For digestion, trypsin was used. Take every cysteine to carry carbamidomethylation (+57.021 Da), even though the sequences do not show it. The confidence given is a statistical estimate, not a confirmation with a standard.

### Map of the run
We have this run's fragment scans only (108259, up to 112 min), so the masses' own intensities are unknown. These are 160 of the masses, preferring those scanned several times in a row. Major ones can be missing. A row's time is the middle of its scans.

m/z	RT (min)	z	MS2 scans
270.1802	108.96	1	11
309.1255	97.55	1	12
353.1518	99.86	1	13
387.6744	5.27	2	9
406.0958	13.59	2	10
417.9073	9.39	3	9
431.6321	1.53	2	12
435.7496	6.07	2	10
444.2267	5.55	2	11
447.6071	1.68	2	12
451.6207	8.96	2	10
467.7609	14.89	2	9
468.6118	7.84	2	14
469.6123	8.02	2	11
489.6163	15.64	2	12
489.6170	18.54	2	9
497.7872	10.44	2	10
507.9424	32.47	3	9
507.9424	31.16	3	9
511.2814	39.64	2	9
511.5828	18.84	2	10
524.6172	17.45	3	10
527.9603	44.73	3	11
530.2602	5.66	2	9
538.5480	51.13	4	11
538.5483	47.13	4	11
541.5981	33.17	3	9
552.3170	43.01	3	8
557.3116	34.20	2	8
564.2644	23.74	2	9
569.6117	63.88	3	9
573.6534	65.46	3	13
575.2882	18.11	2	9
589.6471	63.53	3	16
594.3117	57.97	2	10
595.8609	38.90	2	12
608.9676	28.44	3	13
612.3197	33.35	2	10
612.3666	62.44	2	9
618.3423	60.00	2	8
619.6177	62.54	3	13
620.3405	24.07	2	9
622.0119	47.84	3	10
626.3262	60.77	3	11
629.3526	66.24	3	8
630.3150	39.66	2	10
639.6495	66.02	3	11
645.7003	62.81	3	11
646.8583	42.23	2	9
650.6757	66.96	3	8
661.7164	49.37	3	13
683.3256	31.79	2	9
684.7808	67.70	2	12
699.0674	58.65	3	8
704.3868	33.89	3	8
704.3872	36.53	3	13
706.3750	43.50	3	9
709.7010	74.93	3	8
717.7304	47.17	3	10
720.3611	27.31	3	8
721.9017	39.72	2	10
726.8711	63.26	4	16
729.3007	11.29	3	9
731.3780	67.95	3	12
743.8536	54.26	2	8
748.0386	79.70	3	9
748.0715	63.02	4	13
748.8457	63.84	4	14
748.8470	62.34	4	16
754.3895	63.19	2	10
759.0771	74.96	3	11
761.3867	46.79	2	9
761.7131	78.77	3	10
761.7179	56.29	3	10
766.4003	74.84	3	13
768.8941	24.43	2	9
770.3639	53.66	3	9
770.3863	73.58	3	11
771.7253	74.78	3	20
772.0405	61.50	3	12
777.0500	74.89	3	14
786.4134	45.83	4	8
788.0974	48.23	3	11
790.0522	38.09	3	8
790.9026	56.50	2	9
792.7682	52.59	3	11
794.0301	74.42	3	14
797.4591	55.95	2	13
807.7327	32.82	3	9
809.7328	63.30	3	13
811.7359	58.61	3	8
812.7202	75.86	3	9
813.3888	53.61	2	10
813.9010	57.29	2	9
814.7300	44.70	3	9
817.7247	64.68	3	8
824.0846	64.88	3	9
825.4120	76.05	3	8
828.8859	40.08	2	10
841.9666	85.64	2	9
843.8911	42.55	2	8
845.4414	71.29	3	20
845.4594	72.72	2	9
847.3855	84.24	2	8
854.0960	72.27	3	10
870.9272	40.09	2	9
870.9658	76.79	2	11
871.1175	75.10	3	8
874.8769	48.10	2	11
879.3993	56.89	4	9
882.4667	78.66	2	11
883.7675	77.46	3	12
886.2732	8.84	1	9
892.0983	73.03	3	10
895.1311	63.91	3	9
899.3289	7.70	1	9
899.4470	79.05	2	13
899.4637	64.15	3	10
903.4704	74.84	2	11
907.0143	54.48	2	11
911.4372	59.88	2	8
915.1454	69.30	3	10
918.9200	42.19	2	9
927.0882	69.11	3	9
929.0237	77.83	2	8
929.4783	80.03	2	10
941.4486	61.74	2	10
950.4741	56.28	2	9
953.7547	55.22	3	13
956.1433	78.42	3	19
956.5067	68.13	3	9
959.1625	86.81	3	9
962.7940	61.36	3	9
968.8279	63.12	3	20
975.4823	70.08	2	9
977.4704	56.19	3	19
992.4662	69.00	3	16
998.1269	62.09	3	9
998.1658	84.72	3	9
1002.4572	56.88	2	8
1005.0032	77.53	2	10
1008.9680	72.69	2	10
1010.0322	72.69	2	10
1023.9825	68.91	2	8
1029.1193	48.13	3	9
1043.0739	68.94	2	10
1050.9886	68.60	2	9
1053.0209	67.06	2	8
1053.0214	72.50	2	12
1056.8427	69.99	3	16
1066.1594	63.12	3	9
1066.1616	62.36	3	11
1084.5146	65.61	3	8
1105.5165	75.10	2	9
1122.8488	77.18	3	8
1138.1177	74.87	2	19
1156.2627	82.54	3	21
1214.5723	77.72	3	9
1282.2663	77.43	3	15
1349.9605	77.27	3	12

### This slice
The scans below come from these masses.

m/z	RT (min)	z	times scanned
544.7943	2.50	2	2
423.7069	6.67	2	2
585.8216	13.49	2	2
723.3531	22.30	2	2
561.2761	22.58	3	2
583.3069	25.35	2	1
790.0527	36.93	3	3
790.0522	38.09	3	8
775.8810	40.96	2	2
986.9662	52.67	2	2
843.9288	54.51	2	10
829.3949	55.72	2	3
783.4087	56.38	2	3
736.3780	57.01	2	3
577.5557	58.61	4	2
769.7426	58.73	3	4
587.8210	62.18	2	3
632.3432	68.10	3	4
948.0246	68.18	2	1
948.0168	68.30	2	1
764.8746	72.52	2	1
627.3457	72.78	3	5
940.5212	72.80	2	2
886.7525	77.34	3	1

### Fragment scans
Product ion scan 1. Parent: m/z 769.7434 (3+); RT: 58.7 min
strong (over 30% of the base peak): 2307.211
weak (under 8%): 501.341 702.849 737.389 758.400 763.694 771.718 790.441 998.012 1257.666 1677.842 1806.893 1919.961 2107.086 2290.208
Peptide call: VTIDDKKYSPQEISAMILQK
Estimated probability: 0.90
What each peak is: y4 (501.341), b12(2+) (702.849), y7 (790.441), y11 (1257.666), b16 (1806.893), b17 (1919.961), y18 (2107.086), precursor (2307.211)

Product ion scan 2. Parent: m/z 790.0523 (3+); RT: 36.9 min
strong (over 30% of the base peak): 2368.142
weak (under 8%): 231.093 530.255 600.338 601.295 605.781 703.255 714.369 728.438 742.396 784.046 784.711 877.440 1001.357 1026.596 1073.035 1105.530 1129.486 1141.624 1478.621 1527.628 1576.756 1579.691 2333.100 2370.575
Peptide call: HSQCTEEELLDQGIKPNTIR
Estimated probability: 0.90
What each peak is: y5 (600.338), y6 (728.438), precursor-H2O(3+) (784.046), b8 (1001.357), y9 (1026.596), y10 (1141.624), b13 (1527.628), precursor (2368.142)

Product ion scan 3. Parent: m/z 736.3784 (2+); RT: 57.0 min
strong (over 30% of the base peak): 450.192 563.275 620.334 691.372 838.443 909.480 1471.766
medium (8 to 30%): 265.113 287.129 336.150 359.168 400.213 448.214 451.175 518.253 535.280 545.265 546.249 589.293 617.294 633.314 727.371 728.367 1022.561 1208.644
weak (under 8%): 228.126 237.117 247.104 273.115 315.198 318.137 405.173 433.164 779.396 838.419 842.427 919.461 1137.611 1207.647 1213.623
Peptide call: YTANIAFAGFTAPK
Estimated probability: 0.99
What each peak is: b2-H2O (247.104), b2 (265.113), y3 (315.198), b3-H2O (318.137), b3 (336.150), internal-TANI (400.213), b4-NH3 (433.164), b4 (450.192), a5 (535.280), b5-H2O (545.265), b5-NH3 (546.249), b5 (563.275), b6-NH3 (617.294), y6 (620.334), y7 (691.372), precursor-H2O(2+) (727.371), y8 (838.443), y9 (909.480), y10 (1022.561), y12 (1207.647)

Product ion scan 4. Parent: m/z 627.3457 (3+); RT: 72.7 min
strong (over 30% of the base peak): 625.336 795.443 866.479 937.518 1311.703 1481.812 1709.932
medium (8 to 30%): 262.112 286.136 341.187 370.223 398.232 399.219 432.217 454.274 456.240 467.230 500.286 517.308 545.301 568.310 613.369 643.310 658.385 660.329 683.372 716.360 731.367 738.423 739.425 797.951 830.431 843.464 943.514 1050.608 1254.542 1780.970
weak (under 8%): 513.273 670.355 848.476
Peptide call: VADLGINFLAAGIGNIHGK
Estimated probability: 0.99
What each peak is: b3 (286.136), y3 (341.187), y8(2+) (398.232), b4 (399.219), y4 (454.274), b5 (456.240), y5 (568.310), y6 (625.336), b7 (683.372), y7 (738.423), y8 (795.443), y16(2+) (797.951), b8 (830.431), y9 (866.479), y10 (937.518), b9 (943.514), y11 (1050.608), y13 (1311.703), y15 (1481.812), y17 (1709.932), y18 (1780.970)

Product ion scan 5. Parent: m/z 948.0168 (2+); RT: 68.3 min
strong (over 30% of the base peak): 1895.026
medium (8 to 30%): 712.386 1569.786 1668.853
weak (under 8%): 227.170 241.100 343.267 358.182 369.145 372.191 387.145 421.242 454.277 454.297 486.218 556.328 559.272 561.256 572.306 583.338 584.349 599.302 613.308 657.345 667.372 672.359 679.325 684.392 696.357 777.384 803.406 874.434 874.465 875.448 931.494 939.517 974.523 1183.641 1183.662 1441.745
Peptide call: LLVQEEPIVAMLSHSTK
Estimated probability: 0.99
What each peak is: b2 (227.170), internal-QEE (387.145), b4 (454.297), internal-VQEE (486.218), y5 (559.272), b5 (583.338), y6 (672.359), a6 (684.392), b6 (712.386), y7 (803.406), y8 (874.434), precursor-NH3(2+) (939.517), y11 (1183.641), y13 (1441.745), y14 (1569.786), y15 (1668.853), precursor (1895.026)

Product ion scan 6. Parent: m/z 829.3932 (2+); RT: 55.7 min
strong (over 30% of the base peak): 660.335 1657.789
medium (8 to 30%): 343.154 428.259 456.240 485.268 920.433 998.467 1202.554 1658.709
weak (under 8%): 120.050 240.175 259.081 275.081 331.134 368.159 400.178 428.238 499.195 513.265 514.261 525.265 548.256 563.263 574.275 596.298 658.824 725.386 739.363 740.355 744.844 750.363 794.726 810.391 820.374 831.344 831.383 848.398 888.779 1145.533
Peptide call: GLGDIGPEAGMPVMEGK
Estimated probability: 0.90
What each peak is: b4 (343.154), b5 (456.240), a6 (485.268), b6 (513.265), y6 (660.335), b8 (739.363), b9 (810.391), y8-NH3 (831.383), y8 (848.398), b11 (998.467), y11 (1145.533), y12 (1202.554), precursor (1657.789)

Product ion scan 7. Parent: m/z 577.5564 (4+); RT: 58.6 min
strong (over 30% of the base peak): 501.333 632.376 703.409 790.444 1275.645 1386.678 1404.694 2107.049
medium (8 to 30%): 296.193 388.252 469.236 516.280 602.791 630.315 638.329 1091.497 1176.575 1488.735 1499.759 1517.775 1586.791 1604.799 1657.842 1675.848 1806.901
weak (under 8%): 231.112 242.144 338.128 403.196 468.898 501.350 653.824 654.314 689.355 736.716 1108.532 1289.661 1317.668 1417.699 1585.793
Same neutral mass as scan 1, at another charge and at about the same time. The peaks in common include scan 1's b16, y4 and y7.
Peptide call: VTIDDKKYSPQEISAMILQK
Estimated probability: 0.90
What each peak is: b3-H2O (296.193), y3 (388.252), internal-ISAM (403.196), b12(3+) (468.898), y4 (501.333), y5 (632.376), b11(2+) (638.329), y6 (703.409), y19(3+) (736.716), y7 (790.444), b11 (1275.645), b12-H2O (1386.678), b12 (1404.694), b13-H2O (1499.759), b13 (1517.775), b14-H2O (1586.791), b14 (1604.799), b15-H2O (1657.842), b15 (1675.848), b16 (1806.901)

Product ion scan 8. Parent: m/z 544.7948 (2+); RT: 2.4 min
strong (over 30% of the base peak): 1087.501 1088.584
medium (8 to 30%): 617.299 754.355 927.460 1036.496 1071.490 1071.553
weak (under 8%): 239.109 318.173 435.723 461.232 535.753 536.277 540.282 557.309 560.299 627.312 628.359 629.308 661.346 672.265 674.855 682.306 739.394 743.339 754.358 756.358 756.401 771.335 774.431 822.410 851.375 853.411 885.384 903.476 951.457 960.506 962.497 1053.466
Peptide call: KGELTVEQGK
Estimated probability: 0.90
What each peak is: y4 (461.232), precursor-NH3(2+) (536.277), y5 (560.299), b6 (628.359), y6 (661.346), b7-H2O (739.394), y7 (774.431), y8 (903.476), precursor (1088.584)

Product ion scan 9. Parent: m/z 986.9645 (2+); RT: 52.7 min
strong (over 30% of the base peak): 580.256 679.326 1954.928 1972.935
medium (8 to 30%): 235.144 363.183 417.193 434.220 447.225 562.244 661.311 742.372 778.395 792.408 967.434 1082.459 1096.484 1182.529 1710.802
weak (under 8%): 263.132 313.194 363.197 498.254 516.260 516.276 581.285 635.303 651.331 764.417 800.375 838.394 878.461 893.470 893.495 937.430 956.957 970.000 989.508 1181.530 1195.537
Peptide call: VYTTEVVVEDQEFAESK
Estimated probability: 0.99
What each peak is: a2 (235.144), y3 (363.183), y4-NH3 (417.193), y4 (434.220), b4-H2O (447.225), y5 (581.285), a7 (764.417), b7 (792.408), y7 (838.394), y16(2+) (937.430), y9 (1082.459), y10 (1181.530), y15 (1710.802), precursor (1972.935)

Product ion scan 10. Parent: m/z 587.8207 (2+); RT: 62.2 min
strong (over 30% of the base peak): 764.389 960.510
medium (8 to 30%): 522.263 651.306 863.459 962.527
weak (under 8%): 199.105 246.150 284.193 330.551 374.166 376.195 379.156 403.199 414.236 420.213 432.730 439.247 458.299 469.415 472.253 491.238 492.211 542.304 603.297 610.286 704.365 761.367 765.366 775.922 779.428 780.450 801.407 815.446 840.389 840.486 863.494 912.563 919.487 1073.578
Peptide call: TIPVLEEFAR
Estimated probability: 0.99
What each peak is: a3 (284.193), y3-NH3 (376.195), y4 (522.263), y5 (651.306), y6 (764.389), y7 (863.459), y8 (960.510)

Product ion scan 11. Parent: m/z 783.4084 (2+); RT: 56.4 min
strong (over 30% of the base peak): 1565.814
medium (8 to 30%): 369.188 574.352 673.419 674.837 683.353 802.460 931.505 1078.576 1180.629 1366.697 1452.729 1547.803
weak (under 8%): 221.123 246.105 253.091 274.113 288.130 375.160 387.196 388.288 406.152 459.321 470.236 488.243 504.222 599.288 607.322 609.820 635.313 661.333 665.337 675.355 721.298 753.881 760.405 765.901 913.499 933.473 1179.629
Peptide call: LSWTFEEVDAKLK
Estimated probability: 0.99
What each peak is: internal-WT (288.130), b3-H2O (369.188), internal-SWT (375.160), b3 (387.196), y3 (388.288), y4 (459.321), b4-H2O (470.236), b4 (488.243), y5 (574.352), a5 (607.322), b5 (635.313), y6 (673.419), y11-NH3(2+) (674.837), y11(2+) (683.353), y7 (802.460), y8-H2O (913.499), y8 (931.505), y9 (1078.576), y10 (1179.629), y12 (1452.729), precursor (1565.814)

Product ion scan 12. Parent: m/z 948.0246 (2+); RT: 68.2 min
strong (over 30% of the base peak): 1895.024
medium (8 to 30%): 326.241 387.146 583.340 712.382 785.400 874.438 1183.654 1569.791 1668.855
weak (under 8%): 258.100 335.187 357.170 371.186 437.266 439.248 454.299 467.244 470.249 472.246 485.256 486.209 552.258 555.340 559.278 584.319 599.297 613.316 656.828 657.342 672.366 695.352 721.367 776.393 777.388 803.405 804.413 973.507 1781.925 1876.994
The same precursor as scan 5 and at about the same time. Recurring here: that scan's b6, y5, y6, y7, y8, y11, y14 and y15.
Peptide call: LLVQEEPIVAMLSHSTK
Estimated probability: 0.90
What each peak is: b3 (326.241), y3 (335.187), internal-QEE (387.146), b4-NH3 (437.266), b4 (454.299), y4 (472.246), y5 (559.278), b5 (583.340), y6 (672.366), b6-NH3 (695.352), b6 (712.382), y13(2+) (721.367), y14-H2O(2+) (776.393), y14(2+) (785.400), y7 (803.405), y8 (874.438), y9 (973.507), y11 (1183.654), y14 (1569.791), y15 (1668.855), y16 (1781.925), precursor (1895.024)

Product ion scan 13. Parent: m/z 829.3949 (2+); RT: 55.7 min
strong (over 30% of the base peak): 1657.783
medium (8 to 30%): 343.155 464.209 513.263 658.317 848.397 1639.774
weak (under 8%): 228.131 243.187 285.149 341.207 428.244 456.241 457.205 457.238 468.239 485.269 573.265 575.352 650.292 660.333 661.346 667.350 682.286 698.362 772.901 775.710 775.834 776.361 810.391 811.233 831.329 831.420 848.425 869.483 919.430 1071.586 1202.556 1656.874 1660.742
Same precursor as scan 6 and at about the same time. Shared peaks include that scan's b4, b5, b6, b9, y6, y8 and y12.
Peptide call: GLGDIGPEAGMPVMEGK
Estimated probability: 0.99
What each peak is: b3 (228.131), b4 (343.155), a5 (428.244), b5 (456.241), internal-PVME (457.205), y4 (464.209), a6 (485.269), b6 (513.263), y11(2+) (573.265), y13(2+) (658.317), y6 (660.333), b9 (810.391), y8 (848.397), y9 (919.430), y12 (1202.556), precursor (1657.783)

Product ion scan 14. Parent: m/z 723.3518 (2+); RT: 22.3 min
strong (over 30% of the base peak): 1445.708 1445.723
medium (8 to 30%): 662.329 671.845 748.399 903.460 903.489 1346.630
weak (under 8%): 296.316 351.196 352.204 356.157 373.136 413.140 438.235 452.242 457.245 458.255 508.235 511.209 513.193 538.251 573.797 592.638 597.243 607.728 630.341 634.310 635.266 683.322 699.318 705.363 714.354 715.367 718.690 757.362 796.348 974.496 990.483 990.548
Peptide call: VAGEDAGVLTEEGAK
Estimated probability: 0.60
What each peak is: y9(2+) (452.242), y6 (634.310), b8 (699.318), precursor-H2O(2+) (714.354), y9 (903.489), y14 (1346.630), precursor (1445.708)

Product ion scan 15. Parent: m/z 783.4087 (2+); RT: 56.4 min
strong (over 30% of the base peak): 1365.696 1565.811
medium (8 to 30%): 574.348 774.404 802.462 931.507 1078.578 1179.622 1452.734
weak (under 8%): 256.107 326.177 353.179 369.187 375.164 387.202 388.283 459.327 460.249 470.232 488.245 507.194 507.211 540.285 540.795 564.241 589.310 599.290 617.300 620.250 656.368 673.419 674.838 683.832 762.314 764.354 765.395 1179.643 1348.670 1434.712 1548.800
The same precursor as scan 11 and at about the same time. Recurring here: scan 11's y4, y5, y6, y7, y8, y9, y10 and y12.
Peptide call: LSWTFEEVDAKLK
Estimated probability: 0.99
What each peak is: b3-H2O (369.187), internal-SWT (375.164), b3 (387.202), y3 (388.283), y4 (459.327), b4-H2O (470.232), b4 (488.245), internal-WTFE (564.241), y5 (574.348), b5-H2O (617.300), y6 (673.419), y11-NH3(2+) (674.838), b6 (764.354), precursor-H2O(2+) (774.404), y7 (802.462), y8 (931.507), y9 (1078.578), y10 (1179.622), y11-NH3 (1348.670), y11 (1365.696), y12-H2O (1434.712), y12 (1452.734), precursor (1565.811)

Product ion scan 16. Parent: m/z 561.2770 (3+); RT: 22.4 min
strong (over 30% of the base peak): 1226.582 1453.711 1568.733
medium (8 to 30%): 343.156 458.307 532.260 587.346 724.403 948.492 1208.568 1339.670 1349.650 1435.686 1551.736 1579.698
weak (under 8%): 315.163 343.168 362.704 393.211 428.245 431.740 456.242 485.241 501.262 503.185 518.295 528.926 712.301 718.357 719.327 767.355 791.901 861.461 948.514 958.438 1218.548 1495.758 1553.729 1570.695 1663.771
Peptide call: LDNIYDSHHEAVLR
Estimated probability: 0.99
What each peak is: a3 (315.163), b3 (343.156), y6(2+) (362.704), a4 (428.245), b4 (456.242), y4 (458.307), y12(3+) (485.241), internal-YDSH (503.185), y9(2+) (532.260), y5 (587.346), y12-H2O(2+) (718.357), y6 (724.403), y7 (861.461), y8 (948.492), y10-H2O (1208.568), y10 (1226.582), y11 (1339.670), y12-H2O (1435.686), y12 (1453.711), y13 (1568.733)

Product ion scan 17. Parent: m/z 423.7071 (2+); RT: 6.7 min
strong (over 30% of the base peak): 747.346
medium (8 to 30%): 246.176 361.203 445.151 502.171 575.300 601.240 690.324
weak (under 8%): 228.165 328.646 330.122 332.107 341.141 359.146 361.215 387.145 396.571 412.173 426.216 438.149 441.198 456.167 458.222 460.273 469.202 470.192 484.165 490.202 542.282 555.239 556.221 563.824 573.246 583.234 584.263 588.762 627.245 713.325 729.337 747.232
Peptide call: VGDDVDVK
Estimated probability: 0.99
What each peak is: y2 (246.176), y3 (361.203), b4 (387.145), internal-DDVD (445.151), y4 (460.273), a6 (573.246), y5 (575.300), b6-H2O (583.234), b6 (601.240), y6 (690.324), y7-H2O (729.337), y7 (747.346)

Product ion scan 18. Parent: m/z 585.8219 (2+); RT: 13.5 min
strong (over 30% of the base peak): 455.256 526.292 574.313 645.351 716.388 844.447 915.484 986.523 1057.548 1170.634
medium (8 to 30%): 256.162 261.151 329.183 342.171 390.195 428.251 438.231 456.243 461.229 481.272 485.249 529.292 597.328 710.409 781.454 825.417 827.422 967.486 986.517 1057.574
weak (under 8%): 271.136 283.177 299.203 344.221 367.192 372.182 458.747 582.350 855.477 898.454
Peptide call: LAAAQAAIAEKN
Estimated probability: 0.99
What each peak is: b3 (256.162), y2 (261.151), internal-AAQ (271.136), y3-H2O (372.182), y3 (390.195), b5-NH3 (438.231), b5 (455.256), y4 (461.229), y10-NH3(2+) (485.249), b6 (526.292), y11(2+) (529.292), y5 (574.313), b7 (597.328), y6 (645.351), b8 (710.409), y7 (716.388), b9 (781.454), y8-NH3 (827.422), y8 (844.447), y9-NH3 (898.454), y9 (915.484), y10 (986.523), y11 (1057.574), precursor (1170.634)

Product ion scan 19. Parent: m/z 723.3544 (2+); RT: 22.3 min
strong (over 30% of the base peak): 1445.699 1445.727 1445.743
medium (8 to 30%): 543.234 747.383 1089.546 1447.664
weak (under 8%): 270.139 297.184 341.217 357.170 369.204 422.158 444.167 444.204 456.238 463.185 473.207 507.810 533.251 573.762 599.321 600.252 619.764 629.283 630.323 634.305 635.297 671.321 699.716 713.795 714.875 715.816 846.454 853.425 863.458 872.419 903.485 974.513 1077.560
Peptide call: VAGEDAGVLTEEGAK
Estimated probability: 0.99
What each peak is: y5 (533.251), b6 (543.234), b7 (600.252), y6 (634.305), y7 (747.383), y8 (846.454), y9 (903.485), y10 (974.513), y11 (1089.546), precursor (1445.699)

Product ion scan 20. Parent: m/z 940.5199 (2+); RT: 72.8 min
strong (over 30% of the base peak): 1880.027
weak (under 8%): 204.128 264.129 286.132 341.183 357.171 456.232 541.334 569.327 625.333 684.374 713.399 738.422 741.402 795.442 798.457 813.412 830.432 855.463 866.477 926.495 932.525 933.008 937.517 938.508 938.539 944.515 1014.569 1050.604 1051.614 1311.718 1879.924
The same neutral mass as scan 4, in a different charge state and at about the same time. Shared peaks include that scan's b8, y6, y7, y8, y9, y10, y11 and y13.
Peptide call: VADLGINFLAAGIGNIHGK
Estimated probability: 0.99
What each peak is: a6 (541.334), b6 (569.327), y6 (625.333), y7 (738.422), y15(2+) (741.402), y8 (795.442), b8-NH3 (813.412), b8 (830.432), y17(2+) (855.463), y9 (866.477), b9-NH3 (926.495), y10 (937.517), b10 (1014.569), y11 (1050.604), y11 13C (1051.614), y13 (1311.718), precursor (1880.027)

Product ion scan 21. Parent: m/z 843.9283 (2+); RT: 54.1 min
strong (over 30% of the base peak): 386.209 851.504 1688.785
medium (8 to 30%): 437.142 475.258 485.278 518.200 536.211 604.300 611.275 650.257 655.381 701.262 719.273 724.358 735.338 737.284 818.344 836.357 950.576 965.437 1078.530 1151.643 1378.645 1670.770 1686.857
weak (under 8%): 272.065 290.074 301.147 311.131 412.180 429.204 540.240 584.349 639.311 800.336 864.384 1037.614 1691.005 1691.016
Peptide call: ECFVNSVPVAVVPNR
Estimated probability: 0.99
What each peak is: b2-H2O (272.065), b2 (290.074), internal-VNS (301.147), y3 (386.209), b3 (437.142), y4 (485.278), b4-H2O (518.200), b4 (536.211), y5 (584.349), b5 (650.257), y6 (655.381), b6-H2O (719.273), b6 (737.284), b7-H2O (818.344), b7 (836.357), y8 (851.504), y9 (950.576), y10 (1037.614), y11 (1151.643), precursor (1686.857)

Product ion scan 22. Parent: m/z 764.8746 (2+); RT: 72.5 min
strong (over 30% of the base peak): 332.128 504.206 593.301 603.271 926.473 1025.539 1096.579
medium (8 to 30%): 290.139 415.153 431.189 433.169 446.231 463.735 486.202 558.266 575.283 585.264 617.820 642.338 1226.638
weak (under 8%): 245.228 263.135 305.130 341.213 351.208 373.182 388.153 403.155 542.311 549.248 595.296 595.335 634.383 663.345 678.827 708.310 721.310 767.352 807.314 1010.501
Peptide call: TAMEAVYGLFGVDR
Estimated probability: 0.90
What each peak is: internal-VY (263.135), y2 (290.139), b4-H2O (415.153), internal-MEAV (431.189), b4 (433.169), y4 (446.231), y8(2+) (463.735), b5-H2O (486.202), b5 (504.206), y5-H2O (575.283), b6-H2O (585.264), y5 (593.301), b6 (603.271), y12(2+) (678.827), y8 (926.473), y9 (1025.539), y10 (1096.579)

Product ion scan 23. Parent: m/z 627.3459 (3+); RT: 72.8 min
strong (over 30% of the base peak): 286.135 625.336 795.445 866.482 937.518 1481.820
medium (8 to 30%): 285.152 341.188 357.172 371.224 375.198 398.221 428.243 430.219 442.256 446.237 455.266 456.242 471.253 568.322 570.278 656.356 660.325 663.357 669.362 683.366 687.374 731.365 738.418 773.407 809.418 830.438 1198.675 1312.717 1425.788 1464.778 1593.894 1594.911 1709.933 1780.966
Same precursor as scan 4 and at about the same time. Shared peaks include that scan's y6, y7, y8, y9, y10, y15, y17 and y18.
Peptide call: VADLGINFLAAGIGNIHGK
Estimated probability: 0.99
What each peak is: b3 (286.135), y3 (341.188), internal-INF (375.198), y8(2+) (398.221), internal-NFLA (446.237), b5 (456.242), y5 (568.322), y6 (625.336), y13(2+) (656.356), b7 (683.366), y7 (738.418), y8 (795.445), b8 (830.438), y9 (866.482), y10 (937.518), b14 (1312.717), y15-NH3 (1464.778), y15 (1481.820), y16 (1594.911), y17 (1709.933), y18 (1780.966)

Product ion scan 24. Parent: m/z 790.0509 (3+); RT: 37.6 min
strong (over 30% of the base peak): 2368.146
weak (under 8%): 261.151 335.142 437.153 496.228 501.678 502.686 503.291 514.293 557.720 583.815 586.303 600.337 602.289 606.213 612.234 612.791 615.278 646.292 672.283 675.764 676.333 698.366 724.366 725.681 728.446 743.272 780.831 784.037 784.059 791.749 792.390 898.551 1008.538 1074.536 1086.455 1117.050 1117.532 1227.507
Peptide call: HSQCTEEELLDQGIKPNTIR
Estimated probability: 0.90
What each peak is: b3-H2O (335.142), y4 (503.291), b9(2+) (557.720), y5 (600.337), y6 (728.446), b6 (743.272), precursor-H2O(3+) (784.059), y8 (898.551), b10 (1227.507), precursor (2368.146)

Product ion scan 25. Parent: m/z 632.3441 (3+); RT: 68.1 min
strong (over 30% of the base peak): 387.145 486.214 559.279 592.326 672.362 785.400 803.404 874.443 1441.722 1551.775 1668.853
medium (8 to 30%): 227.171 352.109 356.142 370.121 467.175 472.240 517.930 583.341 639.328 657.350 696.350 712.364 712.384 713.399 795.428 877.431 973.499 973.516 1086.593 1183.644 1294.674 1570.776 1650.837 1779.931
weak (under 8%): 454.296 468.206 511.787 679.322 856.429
Same neutral mass as scan 5, in a different charge state and at about the same time. Shared peaks include scan 5's b6, y5, y6, y7, y8, y11, y13 and y15.
Peptide call: LLVQEEPIVAMLSHSTK
Estimated probability: 0.99
What each peak is: b2 (227.171), internal-EEP (356.142), b4 (454.296), internal-VQEE (486.214), y5 (559.279), b5 (583.341), y11(2+) (592.326), y6 (672.362), y13-H2O(2+) (712.364), b6 (712.384), y14(2+) (785.400), y7 (803.404), y8-H2O (856.429), y8 (874.443), y9 (973.516), y10 (1086.593), y11 (1183.644), y12-H2O (1294.674), y13 (1441.722), y14-H2O (1551.775), y15-H2O (1650.837), y15 (1668.853)

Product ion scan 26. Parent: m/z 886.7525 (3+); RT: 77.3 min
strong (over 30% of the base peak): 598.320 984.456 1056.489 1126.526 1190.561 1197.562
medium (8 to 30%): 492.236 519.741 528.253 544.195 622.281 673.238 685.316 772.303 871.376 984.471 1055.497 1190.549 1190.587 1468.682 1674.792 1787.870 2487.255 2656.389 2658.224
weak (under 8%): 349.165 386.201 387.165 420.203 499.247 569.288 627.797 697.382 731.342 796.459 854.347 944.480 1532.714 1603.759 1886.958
Peptide call: NNDEAEVVLAAAGDVPTQEIMAASDK
Estimated probability: 0.90
What each peak is: y3 (349.165), y4 (420.203), b5 (544.195), internal-PTQEI (569.288), y6 (622.281), b6 (673.238), y14(2+) (731.342), b7 (772.303), b8-NH3 (854.347), b8 (871.376), b9 (984.456), b10 (1055.497), b11 (1126.526), y11 (1190.561), b12 (1197.562), b15 (1468.682), y15 (1532.714), y16 (1603.759), y17 (1674.792), y18 (1787.870), y19 (1886.958), precursor (2658.224)

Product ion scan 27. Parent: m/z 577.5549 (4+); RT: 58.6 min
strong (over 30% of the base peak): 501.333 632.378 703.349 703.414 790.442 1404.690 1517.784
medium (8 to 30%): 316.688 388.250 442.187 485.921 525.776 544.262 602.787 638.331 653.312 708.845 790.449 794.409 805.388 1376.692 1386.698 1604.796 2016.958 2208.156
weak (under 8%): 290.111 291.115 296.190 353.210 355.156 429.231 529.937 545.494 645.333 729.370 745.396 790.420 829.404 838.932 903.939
Same precursor as scan 7 and at about the same time. The peaks in common include that scan's b12, b13, b14, y3, y4, y5, y6 and y7.
Peptide call: VTIDDKKYSPQEISAMILQK
Estimated probability: 0.99
What each peak is: y5(2+) (316.688), y3 (388.250), b4 (429.231), y4 (501.333), b9(2+) (525.776), b5 (544.262), y5 (632.378), b11(2+) (638.331), y6 (703.414), y13-H2O(2+) (745.396), y7 (790.449), b14-NH3(2+) (794.409), b16(2+) (903.939), a12 (1376.692), b12-H2O (1386.698), b12 (1404.690), b13 (1517.784), b14 (1604.796), y19 (2208.156)

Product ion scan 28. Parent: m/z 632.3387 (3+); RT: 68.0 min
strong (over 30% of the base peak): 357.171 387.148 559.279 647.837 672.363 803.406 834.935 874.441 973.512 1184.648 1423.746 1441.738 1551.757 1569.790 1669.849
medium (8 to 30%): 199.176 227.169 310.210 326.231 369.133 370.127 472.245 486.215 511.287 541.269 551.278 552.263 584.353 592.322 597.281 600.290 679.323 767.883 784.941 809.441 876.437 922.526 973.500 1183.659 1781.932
Same precursor as scan 25 and at about the same time. Recurring here: that scan's y5, y6, y7, y8, y9, y11, y11(2+) and y13.
Peptide call: LLVQEEPIVAMLSHSTK
Estimated probability: 0.99
What each peak is: internal-PIV (310.210), internal-QEE (387.148), y4 (472.245), internal-VQEE (486.215), y5-H2O (541.269), y5 (559.279), y11(2+) (592.322), y12-H2O(2+) (647.837), y6 (672.363), y7 (803.406), b7 (809.441), y15(2+) (834.935), y8 (874.441), b8 (922.526), y9 (973.512), y11 (1183.659), y13-H2O (1423.746), y13 (1441.738), y14-H2O (1551.757), y14 (1569.790), y16 (1781.932)

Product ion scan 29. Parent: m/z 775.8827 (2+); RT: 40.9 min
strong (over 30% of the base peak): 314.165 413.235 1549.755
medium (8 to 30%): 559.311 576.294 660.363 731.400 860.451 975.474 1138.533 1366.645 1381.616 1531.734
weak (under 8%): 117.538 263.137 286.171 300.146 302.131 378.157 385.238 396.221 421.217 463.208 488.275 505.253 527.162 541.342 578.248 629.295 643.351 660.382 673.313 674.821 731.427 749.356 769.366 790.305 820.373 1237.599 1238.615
Peptide call: IAEIYDDATAAEIR
Estimated probability: 0.90
What each peak is: a3 (286.171), b3 (314.165), y4 (488.275), y5 (559.311), y6-NH3 (643.351), y6 (660.363), y12-H2O(2+) (674.821), y7 (731.400), b7 (820.373), y11 (1237.599), y12 (1366.645)

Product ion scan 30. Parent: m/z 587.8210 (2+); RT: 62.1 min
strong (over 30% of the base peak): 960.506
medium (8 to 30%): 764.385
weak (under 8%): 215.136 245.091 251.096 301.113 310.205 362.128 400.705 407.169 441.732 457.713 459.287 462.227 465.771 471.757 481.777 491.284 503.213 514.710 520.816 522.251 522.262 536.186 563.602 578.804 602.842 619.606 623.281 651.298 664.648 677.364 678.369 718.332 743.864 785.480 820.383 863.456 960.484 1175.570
The same precursor as scan 10 and at about the same time. Recurring here: that scan's y4, y5, y6, y7 and y8.
Peptide call: TIPVLEEFAR
Estimated probability: 0.99
What each peak is: b2 (215.136), y8-H2O(2+) (471.757), y4 (522.262), y5 (651.298), y6 (764.385), y7 (863.456), y8 (960.506)

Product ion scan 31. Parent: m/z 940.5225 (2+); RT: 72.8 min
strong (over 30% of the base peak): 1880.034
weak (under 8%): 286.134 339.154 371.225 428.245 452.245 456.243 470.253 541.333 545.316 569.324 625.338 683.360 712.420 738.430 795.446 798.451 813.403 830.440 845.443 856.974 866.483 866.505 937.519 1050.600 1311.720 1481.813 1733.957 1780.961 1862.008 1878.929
The same precursor as scan 20 and at about the same time. Recurring here: scan 20's b8, y6, y7, y8, y9, y10, y11 and y13.
Peptide call: VADLGINFLAAGIGNIHGK
Estimated probability: 0.99
What each peak is: b5 (456.243), a6 (541.333), b6 (569.324), y6 (625.338), b7 (683.360), y7 (738.430), y8 (795.446), b8-NH3 (813.403), b8 (830.440), y9 (866.483), y10 (937.519), y11 (1050.600), y13 (1311.720), y15 (1481.813), y18 (1780.961), precursor (1880.034)

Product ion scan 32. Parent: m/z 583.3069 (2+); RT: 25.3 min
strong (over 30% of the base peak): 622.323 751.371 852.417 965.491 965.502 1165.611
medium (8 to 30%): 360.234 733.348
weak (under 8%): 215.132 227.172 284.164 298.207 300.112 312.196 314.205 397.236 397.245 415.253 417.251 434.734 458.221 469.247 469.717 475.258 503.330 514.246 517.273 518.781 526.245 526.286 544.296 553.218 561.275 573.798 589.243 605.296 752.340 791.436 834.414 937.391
Peptide call: SIITEFDGKR
Estimated probability: 0.99
What each peak is: b3 (314.205), y3 (360.234), b4-H2O (397.245), b4 (415.253), y4 (475.258), b5-H2O (526.286), b5 (544.296), y5-NH3 (605.296), y5 (622.323), y6 (751.371), y7-H2O (834.414), y7 (852.417), y8 (965.502), precursor (1165.611)

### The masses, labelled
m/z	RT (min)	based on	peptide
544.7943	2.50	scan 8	KGELTVEQGK
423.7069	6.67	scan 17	VGDDVDVK
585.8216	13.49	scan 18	LAAAQAAIAEKN
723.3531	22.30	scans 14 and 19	VAGEDAGVLTEEGAK
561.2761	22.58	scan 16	LDNIYDSHHEAVLR
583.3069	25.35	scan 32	SIITEFDGKR
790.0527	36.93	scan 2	HSQCTEEELLDQGIKPNTIR
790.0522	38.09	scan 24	HSQCTEEELLDQGIKPNTIR
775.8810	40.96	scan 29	IAEIYDDATAAEIR
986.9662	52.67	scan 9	VYTTEVVVEDQEFAESK
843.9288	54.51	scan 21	ECFVNSVPVAVVPNR
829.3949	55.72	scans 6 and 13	GLGDIGPEAGMPVMEGK
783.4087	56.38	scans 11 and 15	LSWTFEEVDAKLK
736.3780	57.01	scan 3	YTANIAFAGFTAPK
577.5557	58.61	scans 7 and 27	VTIDDKKYSPQEISAMILQK
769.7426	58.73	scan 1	VTIDDKKYSPQEISAMILQK
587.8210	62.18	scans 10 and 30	TIPVLEEFAR
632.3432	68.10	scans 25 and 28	LLVQEEPIVAMLSHSTK
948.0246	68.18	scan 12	LLVQEEPIVAMLSHSTK
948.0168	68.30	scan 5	LLVQEEPIVAMLSHSTK
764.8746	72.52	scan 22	TAMEAVYGLFGVDR
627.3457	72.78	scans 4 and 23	VADLGINFLAAGIGNIHGK
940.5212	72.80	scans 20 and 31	VADLGINFLAAGIGNIHGK
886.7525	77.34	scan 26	NNDEAEVVLAAAGDVPTQEIMAASDK